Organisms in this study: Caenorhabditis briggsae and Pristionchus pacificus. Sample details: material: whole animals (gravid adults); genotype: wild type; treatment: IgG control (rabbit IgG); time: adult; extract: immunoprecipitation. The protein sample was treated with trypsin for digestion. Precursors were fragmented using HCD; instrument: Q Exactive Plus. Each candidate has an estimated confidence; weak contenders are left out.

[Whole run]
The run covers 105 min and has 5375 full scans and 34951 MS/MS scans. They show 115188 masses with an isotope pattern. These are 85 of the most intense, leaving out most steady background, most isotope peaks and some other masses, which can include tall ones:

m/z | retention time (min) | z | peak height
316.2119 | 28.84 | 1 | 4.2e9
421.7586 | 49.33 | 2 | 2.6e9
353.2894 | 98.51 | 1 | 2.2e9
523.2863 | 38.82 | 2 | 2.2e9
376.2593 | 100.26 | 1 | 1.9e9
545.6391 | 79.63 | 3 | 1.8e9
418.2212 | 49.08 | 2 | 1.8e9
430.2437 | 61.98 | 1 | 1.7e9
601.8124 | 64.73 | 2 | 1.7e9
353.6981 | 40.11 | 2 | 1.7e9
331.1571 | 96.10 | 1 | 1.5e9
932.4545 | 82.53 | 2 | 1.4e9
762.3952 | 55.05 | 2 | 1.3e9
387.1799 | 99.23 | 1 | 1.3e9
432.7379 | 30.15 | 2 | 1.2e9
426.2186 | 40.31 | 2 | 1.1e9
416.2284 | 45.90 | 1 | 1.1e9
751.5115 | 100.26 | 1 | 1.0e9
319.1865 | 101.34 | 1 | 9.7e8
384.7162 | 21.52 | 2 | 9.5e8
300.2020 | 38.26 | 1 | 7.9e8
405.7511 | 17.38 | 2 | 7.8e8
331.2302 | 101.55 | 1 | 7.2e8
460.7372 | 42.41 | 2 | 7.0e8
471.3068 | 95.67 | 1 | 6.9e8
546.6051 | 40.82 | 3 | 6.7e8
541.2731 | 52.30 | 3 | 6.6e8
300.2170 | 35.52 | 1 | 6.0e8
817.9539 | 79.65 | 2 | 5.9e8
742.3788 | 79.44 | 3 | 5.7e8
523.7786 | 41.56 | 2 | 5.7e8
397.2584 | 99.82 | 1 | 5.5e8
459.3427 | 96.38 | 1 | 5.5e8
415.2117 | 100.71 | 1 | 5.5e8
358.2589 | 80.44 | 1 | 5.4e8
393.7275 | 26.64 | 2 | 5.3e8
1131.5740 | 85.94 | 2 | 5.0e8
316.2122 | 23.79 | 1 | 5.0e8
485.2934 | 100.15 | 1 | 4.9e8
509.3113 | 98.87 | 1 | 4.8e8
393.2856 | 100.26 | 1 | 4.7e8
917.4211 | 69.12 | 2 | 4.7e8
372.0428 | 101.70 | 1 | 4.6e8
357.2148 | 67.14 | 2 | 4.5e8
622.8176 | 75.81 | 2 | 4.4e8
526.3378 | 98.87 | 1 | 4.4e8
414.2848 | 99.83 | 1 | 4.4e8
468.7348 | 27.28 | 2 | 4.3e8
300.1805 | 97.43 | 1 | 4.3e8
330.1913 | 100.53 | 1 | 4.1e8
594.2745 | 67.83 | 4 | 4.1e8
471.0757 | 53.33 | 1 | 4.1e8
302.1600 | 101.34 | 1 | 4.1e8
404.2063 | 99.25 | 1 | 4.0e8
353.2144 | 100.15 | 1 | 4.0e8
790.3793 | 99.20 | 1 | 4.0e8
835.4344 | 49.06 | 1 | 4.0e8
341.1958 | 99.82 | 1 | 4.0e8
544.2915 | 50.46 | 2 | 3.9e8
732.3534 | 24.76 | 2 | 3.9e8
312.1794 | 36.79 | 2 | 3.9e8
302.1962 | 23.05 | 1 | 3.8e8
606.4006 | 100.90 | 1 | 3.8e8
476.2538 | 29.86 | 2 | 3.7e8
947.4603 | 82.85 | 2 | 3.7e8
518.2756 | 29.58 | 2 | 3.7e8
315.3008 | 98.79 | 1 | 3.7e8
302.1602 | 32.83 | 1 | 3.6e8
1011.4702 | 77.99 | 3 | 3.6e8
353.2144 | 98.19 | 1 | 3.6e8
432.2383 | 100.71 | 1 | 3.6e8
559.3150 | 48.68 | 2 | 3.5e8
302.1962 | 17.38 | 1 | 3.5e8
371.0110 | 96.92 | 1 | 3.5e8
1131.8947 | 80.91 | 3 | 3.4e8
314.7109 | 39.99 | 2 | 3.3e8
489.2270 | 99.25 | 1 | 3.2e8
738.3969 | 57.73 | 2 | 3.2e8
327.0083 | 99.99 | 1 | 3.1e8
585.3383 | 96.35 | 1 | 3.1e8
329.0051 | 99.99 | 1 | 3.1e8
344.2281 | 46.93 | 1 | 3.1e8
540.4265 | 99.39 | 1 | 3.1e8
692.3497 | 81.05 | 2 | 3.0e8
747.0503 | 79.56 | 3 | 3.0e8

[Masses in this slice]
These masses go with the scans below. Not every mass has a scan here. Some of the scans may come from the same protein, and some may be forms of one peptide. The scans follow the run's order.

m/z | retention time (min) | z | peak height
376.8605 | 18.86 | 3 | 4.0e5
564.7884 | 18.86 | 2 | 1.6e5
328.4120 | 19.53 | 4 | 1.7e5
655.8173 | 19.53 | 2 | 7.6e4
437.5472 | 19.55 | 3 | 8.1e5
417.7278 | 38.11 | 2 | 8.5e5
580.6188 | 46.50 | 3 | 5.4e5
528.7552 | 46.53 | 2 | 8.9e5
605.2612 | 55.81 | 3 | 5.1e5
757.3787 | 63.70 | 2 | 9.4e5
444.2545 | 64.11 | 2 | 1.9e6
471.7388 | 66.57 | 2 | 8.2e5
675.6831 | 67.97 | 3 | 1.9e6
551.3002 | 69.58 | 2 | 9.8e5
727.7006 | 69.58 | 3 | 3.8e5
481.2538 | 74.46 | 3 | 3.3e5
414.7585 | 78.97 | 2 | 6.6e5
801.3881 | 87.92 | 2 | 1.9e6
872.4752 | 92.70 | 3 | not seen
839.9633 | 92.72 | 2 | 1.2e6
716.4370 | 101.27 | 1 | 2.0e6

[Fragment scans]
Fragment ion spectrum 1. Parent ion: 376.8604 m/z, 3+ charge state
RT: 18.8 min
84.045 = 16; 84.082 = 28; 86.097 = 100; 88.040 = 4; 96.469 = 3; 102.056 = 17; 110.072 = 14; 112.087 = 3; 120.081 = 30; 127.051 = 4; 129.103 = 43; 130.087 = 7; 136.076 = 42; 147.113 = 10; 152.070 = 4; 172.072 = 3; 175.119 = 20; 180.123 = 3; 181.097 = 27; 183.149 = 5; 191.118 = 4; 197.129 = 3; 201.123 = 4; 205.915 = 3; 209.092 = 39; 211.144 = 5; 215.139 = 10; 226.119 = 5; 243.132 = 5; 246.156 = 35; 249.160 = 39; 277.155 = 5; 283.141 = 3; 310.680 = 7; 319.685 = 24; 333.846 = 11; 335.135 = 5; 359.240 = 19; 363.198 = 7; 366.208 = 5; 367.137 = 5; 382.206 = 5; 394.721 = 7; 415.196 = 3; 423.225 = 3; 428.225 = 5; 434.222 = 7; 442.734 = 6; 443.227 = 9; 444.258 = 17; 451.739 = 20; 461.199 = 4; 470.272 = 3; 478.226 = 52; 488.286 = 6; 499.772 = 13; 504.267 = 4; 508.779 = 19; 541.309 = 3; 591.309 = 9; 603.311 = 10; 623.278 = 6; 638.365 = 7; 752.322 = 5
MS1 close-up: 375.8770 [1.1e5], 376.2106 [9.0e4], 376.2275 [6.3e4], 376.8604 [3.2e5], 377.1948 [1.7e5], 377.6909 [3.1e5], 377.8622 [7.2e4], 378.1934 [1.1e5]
Sequence: EPGNKDELAR
How sure: 0.99
Peak annotations: 175.119 [y1 +R], 246.156 [y2 +A], 359.240 [y3 +L], 180.123 [y3++], 488.286 [y4 +E], 603.311 [y5 +D], 366.208 [y6++ +K], 423.225 [y7++ +N], 451.739 [y8++ +G], 333.846 [y9+++ +P], 470.272 [y4-H2O], 442.734 [y8-H2O++], 443.227 [y8-NH3++], 209.092 [b2-H2O], 623.278 [b6-H2O], 752.322 [b7-H2O], 102.056 [a1], 415.196 [internal-GNKD], 84.045 [imm(E-H2O)], 84.082 [imm(K-NH3)], 86.097 [imm(L/I)], 88.040 [imm(D)], 112.087 [imm(R-NH3)]

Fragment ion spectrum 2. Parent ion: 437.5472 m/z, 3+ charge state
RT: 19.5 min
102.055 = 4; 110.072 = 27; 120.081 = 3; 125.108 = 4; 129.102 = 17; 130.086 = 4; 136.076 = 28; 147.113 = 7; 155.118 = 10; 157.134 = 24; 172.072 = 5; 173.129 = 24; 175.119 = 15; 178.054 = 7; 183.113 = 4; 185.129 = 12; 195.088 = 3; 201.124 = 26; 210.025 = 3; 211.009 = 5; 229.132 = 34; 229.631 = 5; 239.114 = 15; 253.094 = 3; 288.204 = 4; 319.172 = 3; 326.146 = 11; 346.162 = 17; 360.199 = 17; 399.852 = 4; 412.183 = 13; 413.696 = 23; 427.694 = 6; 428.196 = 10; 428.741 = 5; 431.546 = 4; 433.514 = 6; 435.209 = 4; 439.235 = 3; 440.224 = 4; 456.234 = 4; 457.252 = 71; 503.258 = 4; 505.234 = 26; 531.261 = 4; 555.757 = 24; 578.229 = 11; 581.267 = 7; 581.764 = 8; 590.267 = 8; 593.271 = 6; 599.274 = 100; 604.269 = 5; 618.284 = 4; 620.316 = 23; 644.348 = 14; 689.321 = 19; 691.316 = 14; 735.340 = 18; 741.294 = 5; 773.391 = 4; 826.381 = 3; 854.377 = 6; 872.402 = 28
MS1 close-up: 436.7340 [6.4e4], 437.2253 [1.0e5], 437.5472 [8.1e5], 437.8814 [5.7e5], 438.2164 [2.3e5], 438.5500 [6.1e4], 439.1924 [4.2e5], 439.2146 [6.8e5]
Sequence: LSTHHDYPGQR
How sure: 0.99
Peak annotations: 175.119 [y1 +R], 360.199 [y3 +GQ], 457.252 [y4 +P], 229.132 [y4++], 620.316 [y5 +Y], 735.340 [y6 +D], 872.402 [y7 +H], 505.234 [y8++ +H], 555.757 [y9++ +T], 599.274 [y10++ +S], 399.852 [y10+++], 201.124 [b2 +LS], 691.316 [b6], 346.162 [b6++], 854.377 [b7 +Y], 427.694 [b7++], 440.224 [y4-NH3], 428.196 [y7-NH3++], 590.267 [y10-H2O++], 183.113 [b2-H2O], 173.129 [a2], 826.381 [a7], 431.546 [precursor-H2O+++], 239.114 [internal-TH], 253.094 [internal-HD], 326.146 [internal-STH], 110.072 [imm(H)], 136.076 [imm(Y)]

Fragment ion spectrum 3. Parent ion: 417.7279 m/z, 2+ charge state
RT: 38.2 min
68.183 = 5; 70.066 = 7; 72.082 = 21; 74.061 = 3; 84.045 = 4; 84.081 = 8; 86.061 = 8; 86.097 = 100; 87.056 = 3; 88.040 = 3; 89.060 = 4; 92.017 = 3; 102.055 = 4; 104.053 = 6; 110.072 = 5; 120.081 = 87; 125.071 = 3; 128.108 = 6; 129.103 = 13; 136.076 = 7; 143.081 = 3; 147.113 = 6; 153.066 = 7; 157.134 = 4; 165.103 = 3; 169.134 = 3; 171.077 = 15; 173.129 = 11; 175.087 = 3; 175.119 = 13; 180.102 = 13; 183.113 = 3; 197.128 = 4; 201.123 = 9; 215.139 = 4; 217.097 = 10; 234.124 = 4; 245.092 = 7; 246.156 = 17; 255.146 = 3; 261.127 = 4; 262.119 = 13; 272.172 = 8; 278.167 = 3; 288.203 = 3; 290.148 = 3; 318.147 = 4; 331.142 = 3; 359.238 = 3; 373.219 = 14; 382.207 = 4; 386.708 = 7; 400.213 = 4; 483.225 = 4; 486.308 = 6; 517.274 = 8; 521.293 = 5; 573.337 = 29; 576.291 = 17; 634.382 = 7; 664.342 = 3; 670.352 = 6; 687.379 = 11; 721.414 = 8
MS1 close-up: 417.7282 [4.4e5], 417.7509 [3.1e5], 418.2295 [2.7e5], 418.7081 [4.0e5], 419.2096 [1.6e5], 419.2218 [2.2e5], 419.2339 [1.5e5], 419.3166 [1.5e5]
Sequence: FNSLTPR
How sure: 0.99
Peak annotations: 175.119 [y1 +R], 272.172 [y2 +P], 373.219 [y3 +T], 486.308 [y4 +L], 573.337 [y5 +S], 687.379 [y6 +N], 262.119 [b2 +FN], 255.146 [y2-NH3], 278.167 [y5-H2O++], 670.352 [y6-NH3], 245.092 [b2-NH3], 331.142 [b3-H2O], 234.124 [a2], 173.129 [internal-SL-CO], 183.113 [internal-SL-H2O], 197.128 [internal-LT-H2O], 201.123 [internal-SL], 215.139 [internal-LT], 70.066 [imm(P)], 74.061 [imm(T)], 86.097 [imm(L/I)], 87.056 [imm(N)], 120.081 [imm(F)]

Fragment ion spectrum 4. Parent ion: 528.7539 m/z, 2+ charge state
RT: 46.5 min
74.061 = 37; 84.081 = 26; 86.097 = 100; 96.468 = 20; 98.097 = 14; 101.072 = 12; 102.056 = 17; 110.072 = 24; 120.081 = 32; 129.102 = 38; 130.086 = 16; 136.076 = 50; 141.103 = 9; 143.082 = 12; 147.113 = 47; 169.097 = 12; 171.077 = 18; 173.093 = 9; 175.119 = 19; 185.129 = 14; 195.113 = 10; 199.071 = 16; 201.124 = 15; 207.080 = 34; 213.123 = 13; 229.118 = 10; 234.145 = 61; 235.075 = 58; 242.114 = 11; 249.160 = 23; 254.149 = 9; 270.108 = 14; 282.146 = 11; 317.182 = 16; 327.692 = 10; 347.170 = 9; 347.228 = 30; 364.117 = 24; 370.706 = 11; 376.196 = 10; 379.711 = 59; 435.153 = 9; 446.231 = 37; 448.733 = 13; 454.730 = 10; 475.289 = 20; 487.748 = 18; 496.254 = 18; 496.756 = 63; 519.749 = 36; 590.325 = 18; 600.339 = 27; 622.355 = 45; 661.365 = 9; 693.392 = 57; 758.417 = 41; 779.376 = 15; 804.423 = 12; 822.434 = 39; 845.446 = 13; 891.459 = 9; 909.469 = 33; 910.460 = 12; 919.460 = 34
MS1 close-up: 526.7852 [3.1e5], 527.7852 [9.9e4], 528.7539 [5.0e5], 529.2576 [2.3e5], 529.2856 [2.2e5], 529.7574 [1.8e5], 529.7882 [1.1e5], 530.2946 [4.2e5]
Sequence: M[Oxidation]SEAFQLSK
How sure: 0.99
Peak annotations: 147.113 [y1 +K], 234.145 [y2 +S], 347.228 [y3 +L], 475.289 [y4 +Q], 622.355 [y5 +F], 693.392 [y6 +A], 822.434 [y7 +E], 909.469 [y8 +S], 235.075 [b2 +M[Oxidation]S], 364.117 [b3 +E], 435.153 [b4 +A], 129.102 [y1-H2O], 130.086 [y1-NH3], 804.423 [y7-H2O], 891.459 [y8-H2O], 446.231 [y8-H2O++], 171.077 [b2-CH4SO], 207.080 [a2], 496.756 [precursor-CH4SO++], 519.749 [precursor-H2O++], 201.124 [internal-LS], 347.170 [internal-AFQ], 84.081 [imm(K-NH3)], 86.097 [imm(L/I)], 101.072 [imm(Q)], 102.056 [imm(E)], 120.081 [imm(F)]

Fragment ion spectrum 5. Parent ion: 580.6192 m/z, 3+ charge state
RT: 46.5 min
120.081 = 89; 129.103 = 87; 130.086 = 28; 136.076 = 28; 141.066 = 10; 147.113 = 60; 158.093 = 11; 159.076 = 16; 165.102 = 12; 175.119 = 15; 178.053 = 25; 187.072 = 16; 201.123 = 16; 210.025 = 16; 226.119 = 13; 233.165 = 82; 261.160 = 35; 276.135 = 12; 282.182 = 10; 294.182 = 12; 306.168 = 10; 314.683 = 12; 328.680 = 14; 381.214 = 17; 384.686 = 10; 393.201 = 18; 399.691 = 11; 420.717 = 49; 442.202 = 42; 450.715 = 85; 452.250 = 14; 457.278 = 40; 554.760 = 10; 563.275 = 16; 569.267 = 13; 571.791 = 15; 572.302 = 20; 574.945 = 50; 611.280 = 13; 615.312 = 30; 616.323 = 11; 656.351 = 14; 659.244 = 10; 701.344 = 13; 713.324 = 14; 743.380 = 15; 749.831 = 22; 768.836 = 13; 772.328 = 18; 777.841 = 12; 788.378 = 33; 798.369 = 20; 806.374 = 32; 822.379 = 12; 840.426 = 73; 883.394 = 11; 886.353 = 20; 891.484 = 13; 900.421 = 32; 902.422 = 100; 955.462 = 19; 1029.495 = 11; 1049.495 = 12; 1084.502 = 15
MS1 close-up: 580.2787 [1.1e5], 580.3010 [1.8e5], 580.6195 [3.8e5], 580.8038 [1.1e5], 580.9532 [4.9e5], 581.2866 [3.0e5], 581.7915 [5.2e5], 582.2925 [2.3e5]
Sequence: KLNYHEDPQYASFK
How sure: 0.99
Peak annotations: 147.113 [y1 +K], 294.182 [y2 +F], 381.214 [y3 +S], 452.250 [y4 +A], 615.312 [y5 +Y], 743.380 [y6 +Q], 840.426 [y7 +P], 420.717 [y7++], 955.462 [y8 +D], 1084.502 [y9 +E], 611.280 [y10++ +H], 749.831 [y12++ +NY], 806.374 [y13++ +L], 656.351 [b5], 328.680 [b5++], 393.201 [b6++ +E], 900.421 [b7 +D], 450.715 [b7++], 563.275 [b9++ +PQ], 129.103 [y1-H2O], 130.086 [y1-NH3], 384.686 [b6-NH3++], 883.394 [b7-NH3], 442.202 [b7-NH3++], 554.760 [b9-NH3++], 574.945 [precursor-NH3+++], 141.066 [internal-AS-H2O], 159.076 [internal-AS], 226.119 [internal-PQ], 120.081 [imm(F)], 136.076 [imm(Y)]

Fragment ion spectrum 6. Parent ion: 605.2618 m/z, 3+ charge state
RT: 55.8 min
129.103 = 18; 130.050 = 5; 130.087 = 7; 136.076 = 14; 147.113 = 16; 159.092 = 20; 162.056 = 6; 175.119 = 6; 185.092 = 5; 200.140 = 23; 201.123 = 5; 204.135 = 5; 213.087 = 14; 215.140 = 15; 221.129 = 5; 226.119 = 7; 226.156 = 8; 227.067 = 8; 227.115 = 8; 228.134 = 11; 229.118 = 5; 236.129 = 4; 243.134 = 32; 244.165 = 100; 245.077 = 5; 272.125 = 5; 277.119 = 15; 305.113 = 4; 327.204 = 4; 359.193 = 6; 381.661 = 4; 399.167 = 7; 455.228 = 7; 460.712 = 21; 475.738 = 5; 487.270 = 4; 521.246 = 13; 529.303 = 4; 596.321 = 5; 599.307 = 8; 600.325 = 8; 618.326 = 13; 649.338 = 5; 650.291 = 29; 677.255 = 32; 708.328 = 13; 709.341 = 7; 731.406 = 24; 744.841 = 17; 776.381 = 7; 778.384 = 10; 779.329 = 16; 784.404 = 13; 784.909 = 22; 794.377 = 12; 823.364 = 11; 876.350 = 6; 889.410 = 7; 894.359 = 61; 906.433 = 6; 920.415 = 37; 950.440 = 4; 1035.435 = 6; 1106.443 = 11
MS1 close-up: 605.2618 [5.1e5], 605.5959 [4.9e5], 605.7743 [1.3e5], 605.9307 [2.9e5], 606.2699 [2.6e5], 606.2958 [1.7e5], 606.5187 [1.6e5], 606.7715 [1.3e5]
Sequence: SRYNEEDPDWYDPK
How sure: 0.99
Peak annotations: 147.113 [y1 +K], 244.165 [y2 +P], 359.193 [y3 +D], 708.328 [y5 +WY], 823.364 [y6 +D], 920.415 [y7 +P], 460.712 [y7++], 1035.435 [y8 +D], 521.246 [b4], 650.291 [b5 +E], 779.329 [b6 +E], 894.359 [b7 +D], 1106.443 [b9 +PD], 129.103 [y1-H2O], 130.087 [y1-NH3], 226.156 [y2-H2O], 227.115 [b2-NH3], 381.661 [b6-NH3++], 876.350 [b7-H2O], 185.092 [internal-DP-CO], 213.087 [internal-DP], 227.067 [internal-ED-H2O], 245.077 [internal-ED], 399.167 [internal-PDW], 677.255 [internal-PDWYD], 136.076 [imm(Y)], 159.092 [imm(W)]

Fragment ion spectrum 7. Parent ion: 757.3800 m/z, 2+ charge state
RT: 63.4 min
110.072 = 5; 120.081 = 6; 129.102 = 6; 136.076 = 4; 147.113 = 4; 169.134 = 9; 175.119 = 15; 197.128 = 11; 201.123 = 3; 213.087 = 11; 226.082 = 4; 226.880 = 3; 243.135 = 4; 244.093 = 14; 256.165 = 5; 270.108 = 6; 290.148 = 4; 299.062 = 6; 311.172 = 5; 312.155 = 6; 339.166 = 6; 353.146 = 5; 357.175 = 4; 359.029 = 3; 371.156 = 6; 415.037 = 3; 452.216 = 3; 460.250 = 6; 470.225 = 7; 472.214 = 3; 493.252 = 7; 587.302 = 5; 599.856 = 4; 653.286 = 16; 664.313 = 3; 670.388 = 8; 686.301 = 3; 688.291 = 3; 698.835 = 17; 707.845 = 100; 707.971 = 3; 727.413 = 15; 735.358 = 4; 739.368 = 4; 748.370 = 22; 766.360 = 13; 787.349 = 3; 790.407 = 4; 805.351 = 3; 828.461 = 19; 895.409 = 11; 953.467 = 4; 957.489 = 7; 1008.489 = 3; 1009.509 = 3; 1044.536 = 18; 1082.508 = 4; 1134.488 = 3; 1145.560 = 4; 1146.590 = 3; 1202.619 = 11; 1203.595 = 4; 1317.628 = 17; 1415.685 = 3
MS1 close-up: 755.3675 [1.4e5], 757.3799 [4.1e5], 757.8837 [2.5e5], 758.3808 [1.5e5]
Sequence: VPDGTSETGPLGLDR
How sure: 0.99
Peak annotations: 175.119 [y1 +R], 290.148 [y2 +D], 460.250 [y4 +GL], 670.388 [y6 +PL], 727.413 [y7 +G], 828.461 [y8 +T], 957.489 [y9 +E], 1044.536 [y10 +S], 1202.619 [y12 +GT], 1317.628 [y13 +D], 707.845 [y14++ +P], 197.128 [b2 +VP], 312.155 [b3 +D], 470.225 [b5 +GT], 686.301 [b7 +SE], 787.349 [b8 +T], 698.835 [y14-H2O++], 452.216 [b5-H2O], 169.134 [a2], 748.370 [precursor-H2O++], 213.087 [internal-PD], 270.108 [internal-PDG], 371.156 [internal-PDGT]

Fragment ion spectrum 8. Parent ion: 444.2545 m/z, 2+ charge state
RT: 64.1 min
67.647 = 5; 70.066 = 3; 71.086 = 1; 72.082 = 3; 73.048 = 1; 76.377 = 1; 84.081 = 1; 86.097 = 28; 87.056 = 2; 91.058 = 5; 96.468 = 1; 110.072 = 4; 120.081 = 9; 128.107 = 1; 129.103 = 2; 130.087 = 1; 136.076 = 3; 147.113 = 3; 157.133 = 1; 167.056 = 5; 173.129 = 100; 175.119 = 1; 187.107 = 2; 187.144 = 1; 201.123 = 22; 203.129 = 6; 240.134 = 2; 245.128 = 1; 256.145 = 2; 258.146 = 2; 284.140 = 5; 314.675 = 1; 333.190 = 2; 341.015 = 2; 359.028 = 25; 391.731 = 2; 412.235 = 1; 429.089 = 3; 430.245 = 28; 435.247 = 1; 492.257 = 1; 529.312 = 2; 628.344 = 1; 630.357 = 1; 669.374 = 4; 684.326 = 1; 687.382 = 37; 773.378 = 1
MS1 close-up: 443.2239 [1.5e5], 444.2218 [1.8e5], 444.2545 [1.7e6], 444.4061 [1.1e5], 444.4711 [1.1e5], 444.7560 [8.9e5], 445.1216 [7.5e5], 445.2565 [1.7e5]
Sequence: SLGTVPWK
How sure: 0.99
Peak annotations: 147.113 [y1 +K], 333.190 [y2 +W], 430.245 [y3 +P], 529.312 [y4 +V], 630.357 [y5 +T], 687.382 [y6 +G], 201.123 [b2 +SL], 258.146 [b3 +G], 129.103 [y1-H2O], 130.087 [y1-NH3], 412.235 [y3-H2O], 669.374 [y6-H2O], 391.731 [y7-H2O++], 240.134 [b3-H2O], 173.129 [a2], 435.247 [precursor-H2O++], 256.145 [internal-PW-CO], 284.140 [internal-PW], 70.066 [imm(P)], 72.082 [imm(V)], 84.081 [imm(K-NH3)], 86.097 [imm(L/I)]

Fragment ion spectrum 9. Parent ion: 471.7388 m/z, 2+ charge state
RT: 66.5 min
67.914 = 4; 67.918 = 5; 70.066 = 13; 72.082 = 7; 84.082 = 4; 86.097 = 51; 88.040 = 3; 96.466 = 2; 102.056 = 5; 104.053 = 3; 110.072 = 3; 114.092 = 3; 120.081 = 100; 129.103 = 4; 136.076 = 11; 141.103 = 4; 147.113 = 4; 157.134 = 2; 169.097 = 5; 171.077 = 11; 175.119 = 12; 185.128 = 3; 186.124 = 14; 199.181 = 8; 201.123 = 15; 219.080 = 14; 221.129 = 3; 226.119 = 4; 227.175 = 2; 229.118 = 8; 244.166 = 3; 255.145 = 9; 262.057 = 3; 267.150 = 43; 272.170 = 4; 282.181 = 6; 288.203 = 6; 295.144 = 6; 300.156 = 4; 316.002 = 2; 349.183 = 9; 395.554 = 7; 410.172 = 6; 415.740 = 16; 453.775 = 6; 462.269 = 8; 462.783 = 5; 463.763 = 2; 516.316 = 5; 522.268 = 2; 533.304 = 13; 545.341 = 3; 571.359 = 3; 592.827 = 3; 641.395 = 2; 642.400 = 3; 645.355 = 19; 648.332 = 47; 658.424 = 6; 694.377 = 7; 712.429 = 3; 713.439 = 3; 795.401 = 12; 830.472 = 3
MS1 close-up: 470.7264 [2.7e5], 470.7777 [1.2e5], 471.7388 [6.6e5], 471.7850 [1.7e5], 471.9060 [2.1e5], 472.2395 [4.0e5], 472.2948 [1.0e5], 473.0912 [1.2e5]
Sequence: FFDALSSR
How sure: 0.99
Peak annotations: 175.119 [y1 +R], 349.183 [y3 +SS], 462.269 [y4 +L], 533.304 [y5 +A], 648.332 [y6 +D], 795.401 [y7 +F], 295.144 [b2 +FF], 410.172 [b3 +D], 267.150 [a2], 157.134 [internal-AL-CO], 185.128 [internal-AL], 201.123 [internal-LS], 300.156 [internal-DAL], 86.097 [imm(L/I)], 88.040 [imm(D)], 120.081 [imm(F)]

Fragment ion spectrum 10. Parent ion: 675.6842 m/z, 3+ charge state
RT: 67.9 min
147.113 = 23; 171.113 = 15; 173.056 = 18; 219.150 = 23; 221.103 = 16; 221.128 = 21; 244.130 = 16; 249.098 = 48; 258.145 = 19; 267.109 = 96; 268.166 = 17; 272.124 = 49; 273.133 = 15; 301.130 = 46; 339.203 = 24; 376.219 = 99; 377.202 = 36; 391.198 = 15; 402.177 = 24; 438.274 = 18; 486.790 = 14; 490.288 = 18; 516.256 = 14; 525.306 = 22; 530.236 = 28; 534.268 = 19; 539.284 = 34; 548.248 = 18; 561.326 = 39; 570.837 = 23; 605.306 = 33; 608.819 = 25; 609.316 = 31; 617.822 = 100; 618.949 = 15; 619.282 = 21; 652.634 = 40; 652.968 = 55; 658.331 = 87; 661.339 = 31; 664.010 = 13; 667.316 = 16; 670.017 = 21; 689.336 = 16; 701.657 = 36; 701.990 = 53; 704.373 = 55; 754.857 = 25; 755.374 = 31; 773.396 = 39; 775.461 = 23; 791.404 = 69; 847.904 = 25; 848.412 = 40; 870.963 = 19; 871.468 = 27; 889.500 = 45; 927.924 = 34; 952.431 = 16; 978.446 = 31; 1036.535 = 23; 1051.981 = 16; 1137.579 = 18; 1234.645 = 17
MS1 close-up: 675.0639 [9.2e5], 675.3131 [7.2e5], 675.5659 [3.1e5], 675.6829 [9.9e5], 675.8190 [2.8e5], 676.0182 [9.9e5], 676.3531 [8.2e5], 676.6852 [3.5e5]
Sequence: EHPGIAVSPTM[Oxidation]NTLALTEK
How sure: 0.99
Peak annotations: 147.113 [y1 +K], 377.202 [y3 +TE], 490.288 [y4 +L], 561.326 [y5 +A], 775.461 [y7 +TL], 889.500 [y8 +N], 1036.535 [y9 +M[Oxidation]], 1137.579 [y10 +T], 1234.645 [y11 +P], 617.822 [y11++], 661.339 [y12++ +S], 267.109 [b2 +EH], 534.268 [b5 +PGI], 605.306 [b6 +A], 704.373 [b7 +V], 791.404 [b8 +S], 258.145 [y2-H2O], 608.819 [y11-H2O++], 870.963 [y17-H2O++], 249.098 [b2-H2O], 516.256 [b5-H2O], 773.396 [b8-H2O], 667.316 [b13-H2O++], 171.113 [internal-GI], 268.166 [internal-PGI], 339.203 [internal-PGIA], 438.274 [internal-PGIAV], 525.306 [internal-PGIAVS], 609.316 [y11-H2O++ isotope], 871.468 [y17-H2O++ isotope]

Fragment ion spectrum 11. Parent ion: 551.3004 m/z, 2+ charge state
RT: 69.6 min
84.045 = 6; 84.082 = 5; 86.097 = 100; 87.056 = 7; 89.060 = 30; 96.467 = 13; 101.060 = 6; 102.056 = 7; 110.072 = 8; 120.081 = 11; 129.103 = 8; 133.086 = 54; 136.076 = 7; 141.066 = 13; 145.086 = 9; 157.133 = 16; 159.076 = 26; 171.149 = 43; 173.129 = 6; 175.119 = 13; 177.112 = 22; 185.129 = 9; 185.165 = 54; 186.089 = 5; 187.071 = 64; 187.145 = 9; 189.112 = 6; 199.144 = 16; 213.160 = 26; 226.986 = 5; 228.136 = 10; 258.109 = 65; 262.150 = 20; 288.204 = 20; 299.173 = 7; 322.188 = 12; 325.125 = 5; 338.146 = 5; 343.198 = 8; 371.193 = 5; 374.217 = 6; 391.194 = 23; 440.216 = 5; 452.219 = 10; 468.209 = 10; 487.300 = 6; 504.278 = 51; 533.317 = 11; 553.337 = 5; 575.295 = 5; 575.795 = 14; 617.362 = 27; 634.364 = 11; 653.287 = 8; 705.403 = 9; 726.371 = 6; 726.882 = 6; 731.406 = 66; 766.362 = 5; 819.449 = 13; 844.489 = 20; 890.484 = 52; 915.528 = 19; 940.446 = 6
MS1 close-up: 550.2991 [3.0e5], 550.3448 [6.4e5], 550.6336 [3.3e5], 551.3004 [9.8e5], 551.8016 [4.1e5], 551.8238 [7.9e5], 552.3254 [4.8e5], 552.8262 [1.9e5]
Sequence: GEALNILESR
How sure: 0.99
Peak annotations: 175.119 [y1 +R], 262.150 [y2 +S], 391.194 [y3 +E], 504.278 [y4 +L], 617.362 [y5 +I], 731.406 [y6 +N], 844.489 [y7 +L], 915.528 [y8 +A], 187.071 [b2 +GE], 258.109 [b3 +A], 371.193 [b4 +L], 468.209 [b5-NH3], 159.076 [a2], 343.198 [a4], 157.133 [internal-AL-CO], 185.129 [internal-AL], 228.136 [internal-LN], 299.173 [internal-ALN], 84.045 [imm(E-H2O)], 86.097 [imm(L/I)], 87.056 [imm(N)], 102.056 [imm(E)]
Further peaks fit a co-eluting peptide: LVANAFLAQR [z=2] - 213.160 [b2], 374.217 [y3], 487.300 [y4], 634.364 [y5], 705.403 [y6], 819.449 [y7], 890.484 [y8]

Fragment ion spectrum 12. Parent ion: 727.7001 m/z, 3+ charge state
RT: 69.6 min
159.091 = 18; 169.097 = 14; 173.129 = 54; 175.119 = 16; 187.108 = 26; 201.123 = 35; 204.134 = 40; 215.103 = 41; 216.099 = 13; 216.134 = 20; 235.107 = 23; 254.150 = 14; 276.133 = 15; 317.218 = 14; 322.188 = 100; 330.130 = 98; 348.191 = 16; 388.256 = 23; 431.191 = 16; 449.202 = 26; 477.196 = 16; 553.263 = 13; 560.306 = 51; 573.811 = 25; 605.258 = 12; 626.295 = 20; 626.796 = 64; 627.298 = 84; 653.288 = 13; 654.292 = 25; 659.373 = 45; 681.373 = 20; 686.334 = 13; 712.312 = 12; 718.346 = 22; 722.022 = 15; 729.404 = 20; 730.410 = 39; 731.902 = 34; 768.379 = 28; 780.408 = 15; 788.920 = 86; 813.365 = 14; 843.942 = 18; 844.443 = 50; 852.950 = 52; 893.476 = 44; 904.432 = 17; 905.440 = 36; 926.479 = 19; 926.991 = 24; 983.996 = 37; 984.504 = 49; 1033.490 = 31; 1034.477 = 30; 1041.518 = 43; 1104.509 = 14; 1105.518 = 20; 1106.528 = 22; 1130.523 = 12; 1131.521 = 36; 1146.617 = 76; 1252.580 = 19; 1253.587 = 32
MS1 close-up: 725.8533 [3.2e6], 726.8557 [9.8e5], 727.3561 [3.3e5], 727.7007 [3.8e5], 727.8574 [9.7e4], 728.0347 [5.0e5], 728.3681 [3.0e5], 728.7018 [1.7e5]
Sequence: VDDFQNTSKPGVYAVGDAIGK
How sure: 0.99
Peak annotations: 204.134 [y2 +GK], 317.218 [y3 +I], 388.256 [y4 +A], 560.306 [y6 +GD], 659.373 [y7 +V], 730.410 [y8 +A], 893.476 [y9 +Y], 1146.617 [y12 +PGV], 573.811 [y12++], 681.373 [y14++ +SK], 731.902 [y15++ +T], 788.920 [y16++ +N], 852.950 [y17++ +Q], 926.479 [y18++ +F], 983.996 [y19++ +D], 1041.518 [y20++ +D], 215.103 [b2 +VD], 330.130 [b3 +D], 477.196 [b4 +F], 605.258 [b5 +Q], 780.408 [y16-NH3++], 843.942 [y17-H2O++], 844.443 [y17-NH3++], 187.108 [a2], 449.202 [a4], 722.022 [precursor-NH3+++], 216.099 [internal-NT], 216.134 [internal-SK], 235.107 [internal-YA], 254.150 [internal-PGV], 276.133 [internal-FQ], 431.191 [internal-QNTS], 984.504 [y19++ isotope]

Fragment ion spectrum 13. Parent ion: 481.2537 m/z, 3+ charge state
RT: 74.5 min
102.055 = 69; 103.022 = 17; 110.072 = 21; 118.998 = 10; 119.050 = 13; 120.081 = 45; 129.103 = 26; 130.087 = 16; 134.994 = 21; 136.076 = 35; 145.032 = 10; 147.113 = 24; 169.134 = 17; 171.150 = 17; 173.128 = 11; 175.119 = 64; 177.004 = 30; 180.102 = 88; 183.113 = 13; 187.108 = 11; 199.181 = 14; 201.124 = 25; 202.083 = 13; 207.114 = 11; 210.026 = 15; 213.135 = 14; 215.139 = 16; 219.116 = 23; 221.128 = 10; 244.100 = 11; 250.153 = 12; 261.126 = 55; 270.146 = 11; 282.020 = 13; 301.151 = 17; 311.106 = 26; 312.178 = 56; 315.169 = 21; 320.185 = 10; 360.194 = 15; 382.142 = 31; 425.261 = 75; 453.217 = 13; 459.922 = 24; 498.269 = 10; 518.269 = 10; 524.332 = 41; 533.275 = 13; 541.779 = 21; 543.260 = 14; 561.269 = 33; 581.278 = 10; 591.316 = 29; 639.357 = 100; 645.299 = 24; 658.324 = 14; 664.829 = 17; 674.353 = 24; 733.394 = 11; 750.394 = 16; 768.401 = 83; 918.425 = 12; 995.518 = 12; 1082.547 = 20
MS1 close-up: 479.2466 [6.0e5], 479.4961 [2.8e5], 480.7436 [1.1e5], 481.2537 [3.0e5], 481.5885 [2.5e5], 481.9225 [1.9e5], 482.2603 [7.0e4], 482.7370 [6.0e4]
Sequence: IM[Oxidation]VSNIEDVIHR
How sure: 0.99
Peak annotations: 175.119 [y1 +R], 312.178 [y2 +H], 425.261 [y3 +I], 213.135 [y3++], 524.332 [y4 +V], 639.357 [y5 +D], 320.185 [y5++], 768.401 [y6 +E], 995.518 [y8 +NI], 498.269 [y8++], 1082.547 [y9 +S], 541.779 [y9++], 591.316 [y10++ +V], 664.829 [y11++ +M[Oxidation]], 261.126 [b2 +IM[Oxidation]], 360.194 [b3 +V], 561.269 [b5 +SN], 674.353 [b6 +I], 918.425 [b8 +ED], 750.394 [y6-H2O], 533.275 [y9-NH3++], 543.260 [b5-H2O], 459.922 [precursor-CH4SO+++], 187.108 [internal-VS], 202.083 [internal-SN], 301.151 [internal-VSN], 102.055 [imm(E)], 110.072 [imm(H)]

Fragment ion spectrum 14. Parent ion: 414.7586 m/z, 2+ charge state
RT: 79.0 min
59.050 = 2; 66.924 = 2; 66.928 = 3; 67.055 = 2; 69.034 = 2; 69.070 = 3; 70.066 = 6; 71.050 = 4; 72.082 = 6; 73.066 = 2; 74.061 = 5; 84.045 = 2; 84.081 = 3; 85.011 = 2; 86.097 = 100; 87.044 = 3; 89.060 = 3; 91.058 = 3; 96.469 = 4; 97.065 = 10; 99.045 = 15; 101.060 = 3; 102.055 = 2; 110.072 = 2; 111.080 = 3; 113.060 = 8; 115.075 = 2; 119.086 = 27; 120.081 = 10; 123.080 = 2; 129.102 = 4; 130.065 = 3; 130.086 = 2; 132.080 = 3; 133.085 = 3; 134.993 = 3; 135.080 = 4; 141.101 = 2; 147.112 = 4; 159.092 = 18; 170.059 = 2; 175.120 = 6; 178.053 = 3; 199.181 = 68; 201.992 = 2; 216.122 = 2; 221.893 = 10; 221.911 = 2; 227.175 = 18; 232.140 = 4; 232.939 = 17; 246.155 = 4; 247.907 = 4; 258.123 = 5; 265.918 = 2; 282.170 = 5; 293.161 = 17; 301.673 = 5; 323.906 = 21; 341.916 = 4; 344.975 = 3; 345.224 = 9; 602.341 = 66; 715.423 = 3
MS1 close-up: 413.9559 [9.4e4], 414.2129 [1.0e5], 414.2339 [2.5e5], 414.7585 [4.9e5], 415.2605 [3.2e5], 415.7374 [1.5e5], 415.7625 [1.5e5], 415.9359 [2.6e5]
Sequence: LIWAIGR
How sure: 0.40
Peak annotations: 175.120 [y1 +R], 232.140 [y2 +G], 345.224 [y3 +I], 602.341 [y5 +WA], 301.673 [y5++], 715.423 [y6 +I], 227.175 [b2 +LI], 293.161 [y5-NH3++], 199.181 [a2], 258.123 [internal-WA], 86.097 [imm(L/I)], 159.092 [imm(W)]

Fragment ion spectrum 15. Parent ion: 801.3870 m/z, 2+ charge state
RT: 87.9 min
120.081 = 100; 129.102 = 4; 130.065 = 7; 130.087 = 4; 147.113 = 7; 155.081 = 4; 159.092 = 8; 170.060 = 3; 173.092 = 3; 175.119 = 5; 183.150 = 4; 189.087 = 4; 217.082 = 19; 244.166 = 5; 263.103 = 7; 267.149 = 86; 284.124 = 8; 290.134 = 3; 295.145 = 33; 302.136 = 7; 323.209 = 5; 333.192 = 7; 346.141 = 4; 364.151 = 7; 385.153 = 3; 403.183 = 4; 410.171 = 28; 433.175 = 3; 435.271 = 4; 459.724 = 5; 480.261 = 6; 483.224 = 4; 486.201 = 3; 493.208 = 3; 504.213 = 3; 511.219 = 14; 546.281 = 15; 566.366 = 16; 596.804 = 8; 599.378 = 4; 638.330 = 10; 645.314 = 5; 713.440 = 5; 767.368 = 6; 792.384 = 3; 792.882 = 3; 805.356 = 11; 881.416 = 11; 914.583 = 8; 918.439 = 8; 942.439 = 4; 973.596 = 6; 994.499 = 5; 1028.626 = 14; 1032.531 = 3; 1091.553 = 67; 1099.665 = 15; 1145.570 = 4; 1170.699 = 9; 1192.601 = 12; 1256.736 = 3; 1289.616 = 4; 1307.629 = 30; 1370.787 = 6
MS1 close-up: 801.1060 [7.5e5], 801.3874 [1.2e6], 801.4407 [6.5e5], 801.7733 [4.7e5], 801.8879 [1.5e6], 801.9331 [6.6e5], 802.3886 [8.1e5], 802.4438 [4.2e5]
Sequence: FFDTPLNEGTFWK
How sure: 0.99
Peak annotations: 147.113 [y1 +K], 333.192 [y2 +W], 480.261 [y3 +F], 638.330 [y5 +GT], 767.368 [y6 +E], 881.416 [y7 +N], 994.499 [y8 +L], 1091.553 [y9 +P], 546.281 [y9++], 1192.601 [y10 +T], 596.804 [y10++], 1307.629 [y11 +D], 295.145 [b2 +FF], 410.171 [b3 +D], 511.219 [b4 +T], 129.102 [y1-H2O], 130.087 [y1-NH3], 1289.616 [y11-H2O], 645.314 [y11-H2O++], 493.208 [b4-H2O], 267.149 [a2], 483.224 [a4], 792.384 [precursor-H2O++], 189.087 [internal-DT-CO], 217.082 [internal-DT], 263.103 [internal-FD], 346.141 [internal-FDT-H2O], 364.151 [internal-FDT], 120.081 [imm(F)], 159.092 [imm(W)], 792.882 [precursor-H2O++ isotope]

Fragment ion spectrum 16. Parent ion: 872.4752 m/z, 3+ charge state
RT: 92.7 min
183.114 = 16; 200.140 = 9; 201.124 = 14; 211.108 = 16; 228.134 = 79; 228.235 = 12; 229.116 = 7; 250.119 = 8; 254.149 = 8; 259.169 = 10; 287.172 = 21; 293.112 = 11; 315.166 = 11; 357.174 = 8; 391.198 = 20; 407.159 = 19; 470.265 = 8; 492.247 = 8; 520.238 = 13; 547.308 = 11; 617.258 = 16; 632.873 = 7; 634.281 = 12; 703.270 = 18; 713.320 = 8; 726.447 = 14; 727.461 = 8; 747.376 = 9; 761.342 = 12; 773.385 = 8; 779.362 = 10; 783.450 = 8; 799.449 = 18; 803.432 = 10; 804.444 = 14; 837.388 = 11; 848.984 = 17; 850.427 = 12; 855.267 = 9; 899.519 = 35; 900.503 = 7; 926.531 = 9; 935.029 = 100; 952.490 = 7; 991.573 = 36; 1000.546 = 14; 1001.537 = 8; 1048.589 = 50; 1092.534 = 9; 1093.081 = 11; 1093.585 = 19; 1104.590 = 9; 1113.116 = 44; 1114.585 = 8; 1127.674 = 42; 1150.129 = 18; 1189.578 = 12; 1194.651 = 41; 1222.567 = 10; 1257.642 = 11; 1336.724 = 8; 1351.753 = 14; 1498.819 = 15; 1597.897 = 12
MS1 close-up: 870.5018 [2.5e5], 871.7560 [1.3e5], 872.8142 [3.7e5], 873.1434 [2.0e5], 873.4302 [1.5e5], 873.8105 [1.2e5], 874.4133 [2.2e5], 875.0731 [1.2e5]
Sequence: LNYENIATVVFSHPLIGTVGLTEK
How sure: 0.99
Peak annotations: 547.308 [y5], 804.444 [y8 +GTV], 1127.674 [y11 +PLI], 632.873 [y12++ +H], 1351.753 [y13 +S], 1498.819 [y14 +F], 1597.897 [y15 +V], 799.449 [y15++], 848.984 [y16++ +V], 899.519 [y17++ +T], 935.029 [y18++ +A], 991.573 [y19++ +I], 1048.589 [y20++ +N], 1113.116 [y21++ +E], 1194.651 [y22++ +Y], 228.134 [b2 +LN], 391.198 [b3 +Y], 520.238 [b4 +E], 634.281 [b5 +N], 747.376 [b6 +I], 900.503 [y9-NH3], 1104.590 [y21-NH3++], 211.108 [b2-NH3], 617.258 [b5-NH3], 200.140 [a2], 492.247 [a4], 183.114 [internal-TV-H2O], 201.124 [internal-TV], 293.112 [internal-YE], 315.166 [internal-GTVG], 357.174 [internal-ENI], 407.159 [internal-NYE]

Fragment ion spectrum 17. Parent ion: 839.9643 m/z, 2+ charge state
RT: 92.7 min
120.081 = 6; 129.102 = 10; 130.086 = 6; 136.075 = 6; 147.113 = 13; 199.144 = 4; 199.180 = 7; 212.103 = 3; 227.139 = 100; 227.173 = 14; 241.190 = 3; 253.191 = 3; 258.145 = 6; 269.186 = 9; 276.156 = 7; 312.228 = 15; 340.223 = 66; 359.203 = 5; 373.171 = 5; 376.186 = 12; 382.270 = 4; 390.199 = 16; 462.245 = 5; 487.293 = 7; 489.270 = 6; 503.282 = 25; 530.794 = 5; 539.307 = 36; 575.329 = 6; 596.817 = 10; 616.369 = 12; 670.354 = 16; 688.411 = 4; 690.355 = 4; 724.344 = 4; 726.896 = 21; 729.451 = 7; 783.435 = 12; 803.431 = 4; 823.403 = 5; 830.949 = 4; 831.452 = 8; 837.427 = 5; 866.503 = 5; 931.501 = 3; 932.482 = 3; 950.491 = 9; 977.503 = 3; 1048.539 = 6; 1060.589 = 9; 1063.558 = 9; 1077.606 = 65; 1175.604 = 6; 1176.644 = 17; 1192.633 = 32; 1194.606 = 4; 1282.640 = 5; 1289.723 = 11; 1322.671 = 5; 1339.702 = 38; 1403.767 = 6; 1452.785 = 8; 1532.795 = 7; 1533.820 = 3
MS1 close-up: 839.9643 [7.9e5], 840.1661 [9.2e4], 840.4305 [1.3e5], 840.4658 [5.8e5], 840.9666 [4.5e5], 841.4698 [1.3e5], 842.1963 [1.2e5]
Sequence: [Acetyl]-ALLFDPNHLILNEK
How sure: 0.99
Peak annotations: 147.113 [y1 +K], 276.156 [y2 +E], 390.199 [y3 +N], 503.282 [y4 +L], 616.369 [y5 +I], 729.451 [y6 +L], 866.503 [y7 +H], 1077.606 [y9 +PN], 539.307 [y9++], 1192.633 [y10 +D], 596.817 [y10++], 1339.702 [y11 +F], 670.354 [y11++], 1452.785 [y12 +L], 726.896 [y12++], 783.435 [y13++ +L], 227.139 [b2 +[Acetyl]-AL], 340.223 [b3 +L], 487.293 [b4 +F], 1063.558 [b9], 1176.644 [b10 +I], 1289.723 [b11 +L], 1403.767 [b12 +N], 129.102 [y1-H2O], 130.086 [y1-NH3], 258.145 [y2-H2O], 373.171 [y3-NH3], 1060.589 [y9-NH3], 530.794 [y9-NH3++], 1175.604 [y10-NH3], 1322.671 [y11-NH3], 199.144 [a2], 312.228 [a3], 831.452 [precursor-NH3++], 212.103 [internal-PN], 376.186 [internal-LFD], 462.245 [internal-PNHL], 489.270 [internal-LLFD], 575.329 [internal-PNHLI], 688.411 [internal-PNHLIL], 120.081 [imm(F)]

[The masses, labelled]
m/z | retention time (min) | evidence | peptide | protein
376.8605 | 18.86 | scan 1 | EPGNKDELAR | Uncharacterized protein (A0A8R1Z4B0)
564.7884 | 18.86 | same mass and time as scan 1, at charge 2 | EPGNKDELAR | Uncharacterized protein (A0A8R1Z4B0)
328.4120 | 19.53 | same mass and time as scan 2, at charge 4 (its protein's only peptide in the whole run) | LSTHHDYPGQR | Signal peptidase complex subunit 1 (A0A2A6BKF0) (rests on one peptide)
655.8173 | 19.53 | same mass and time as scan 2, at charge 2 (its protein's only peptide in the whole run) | LSTHHDYPGQR | Signal peptidase complex subunit 1 (A0A2A6BKF0) (rests on one peptide)
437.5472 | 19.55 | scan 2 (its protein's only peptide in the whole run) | LSTHHDYPGQR | Signal peptidase complex subunit 1 (A0A2A6BKF0) (rests on one peptide)
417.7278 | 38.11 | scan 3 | FNSLTPR | Protein transport protein SEC23 (A0A2A6BZM7)
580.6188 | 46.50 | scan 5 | KLNYHEDPQYASFK | Protein transport protein SEC23 (A0A2A6BZM7)
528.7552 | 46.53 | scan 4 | M[Oxidation]SEAFQLSK | Uncharacterized protein (A0A8R1Z4B0)
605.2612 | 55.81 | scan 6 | SRYNEEDPDWYDPK | Uncharacterized protein (A0A8R1Z4B0)
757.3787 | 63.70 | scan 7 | VPDGTSETGPLGLDR | Uncharacterized protein (A0A8R1Z4B0)
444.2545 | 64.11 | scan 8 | SLGTVPWK | Uncharacterized protein (A0A8R1Z4B0)
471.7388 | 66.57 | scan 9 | FFDALSSR | Protein transport protein SEC23 (A0A2A6BZM7)
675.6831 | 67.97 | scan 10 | EHPGIAVSPTM[Oxidation]NTLALTEK | Uncharacterized protein (A0A8R1Z4B0)
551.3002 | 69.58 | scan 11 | GEALNILESR | Glutathione reductase (A0A2A6BEZ1)
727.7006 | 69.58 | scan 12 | VDDFQNTSKPGVYAVGDAIGK | Glutathione reductase (A0A2A6BEZ1)
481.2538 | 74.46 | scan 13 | IM[Oxidation]VSNIEDVIHR | Glutathione reductase (A0A2A6BEZ1)
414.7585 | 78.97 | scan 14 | LIWAIGR (only a guess) | Glutathione reductase (A0A2A6BEZ1), if the peptide is right
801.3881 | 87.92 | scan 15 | FFDTPLNEGTFWK | Uncharacterized protein (A0A8R1Z4B0)
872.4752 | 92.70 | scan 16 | LNYENIATVVFSHPLIGTVGLTEK | Glutathione reductase (A0A2A6BEZ1)
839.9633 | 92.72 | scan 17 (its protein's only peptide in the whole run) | [Acetyl]-ALLFDPNHLILNEK | Cytochrome b561 domain-containing protein (A0A2A6BAC2) (rests on one peptide)
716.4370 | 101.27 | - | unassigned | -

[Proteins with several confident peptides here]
- Scans 1, 4, 6, 7, 8, 10 and 15: 7 peptides of Uncharacterized protein (WBGene00304714, A0A8R1Z4B0, Pristionchus pacificus). These scans cover residues 37-46, 55-83, 116-143, 163-175 and 197-204 of its 327 residues.
- Scans 3, 5 and 9: 3 peptides of Protein transport protein SEC23 (WBGene00109987, A0A2A6BZM7, Pristionchus pacificus). These scans cover residues 211-218, 329-335 and 544-557 of its 640 residues.
- Scans 11, 12, 13 and 16: 4 peptides of Glutathione reductase (WBGene00113337, A0A2A6BEZ1, Pristionchus pacificus). These scans cover residues 376-397, 716-736 and 763-786 of its 890 residues. Scan 14 may belong here too.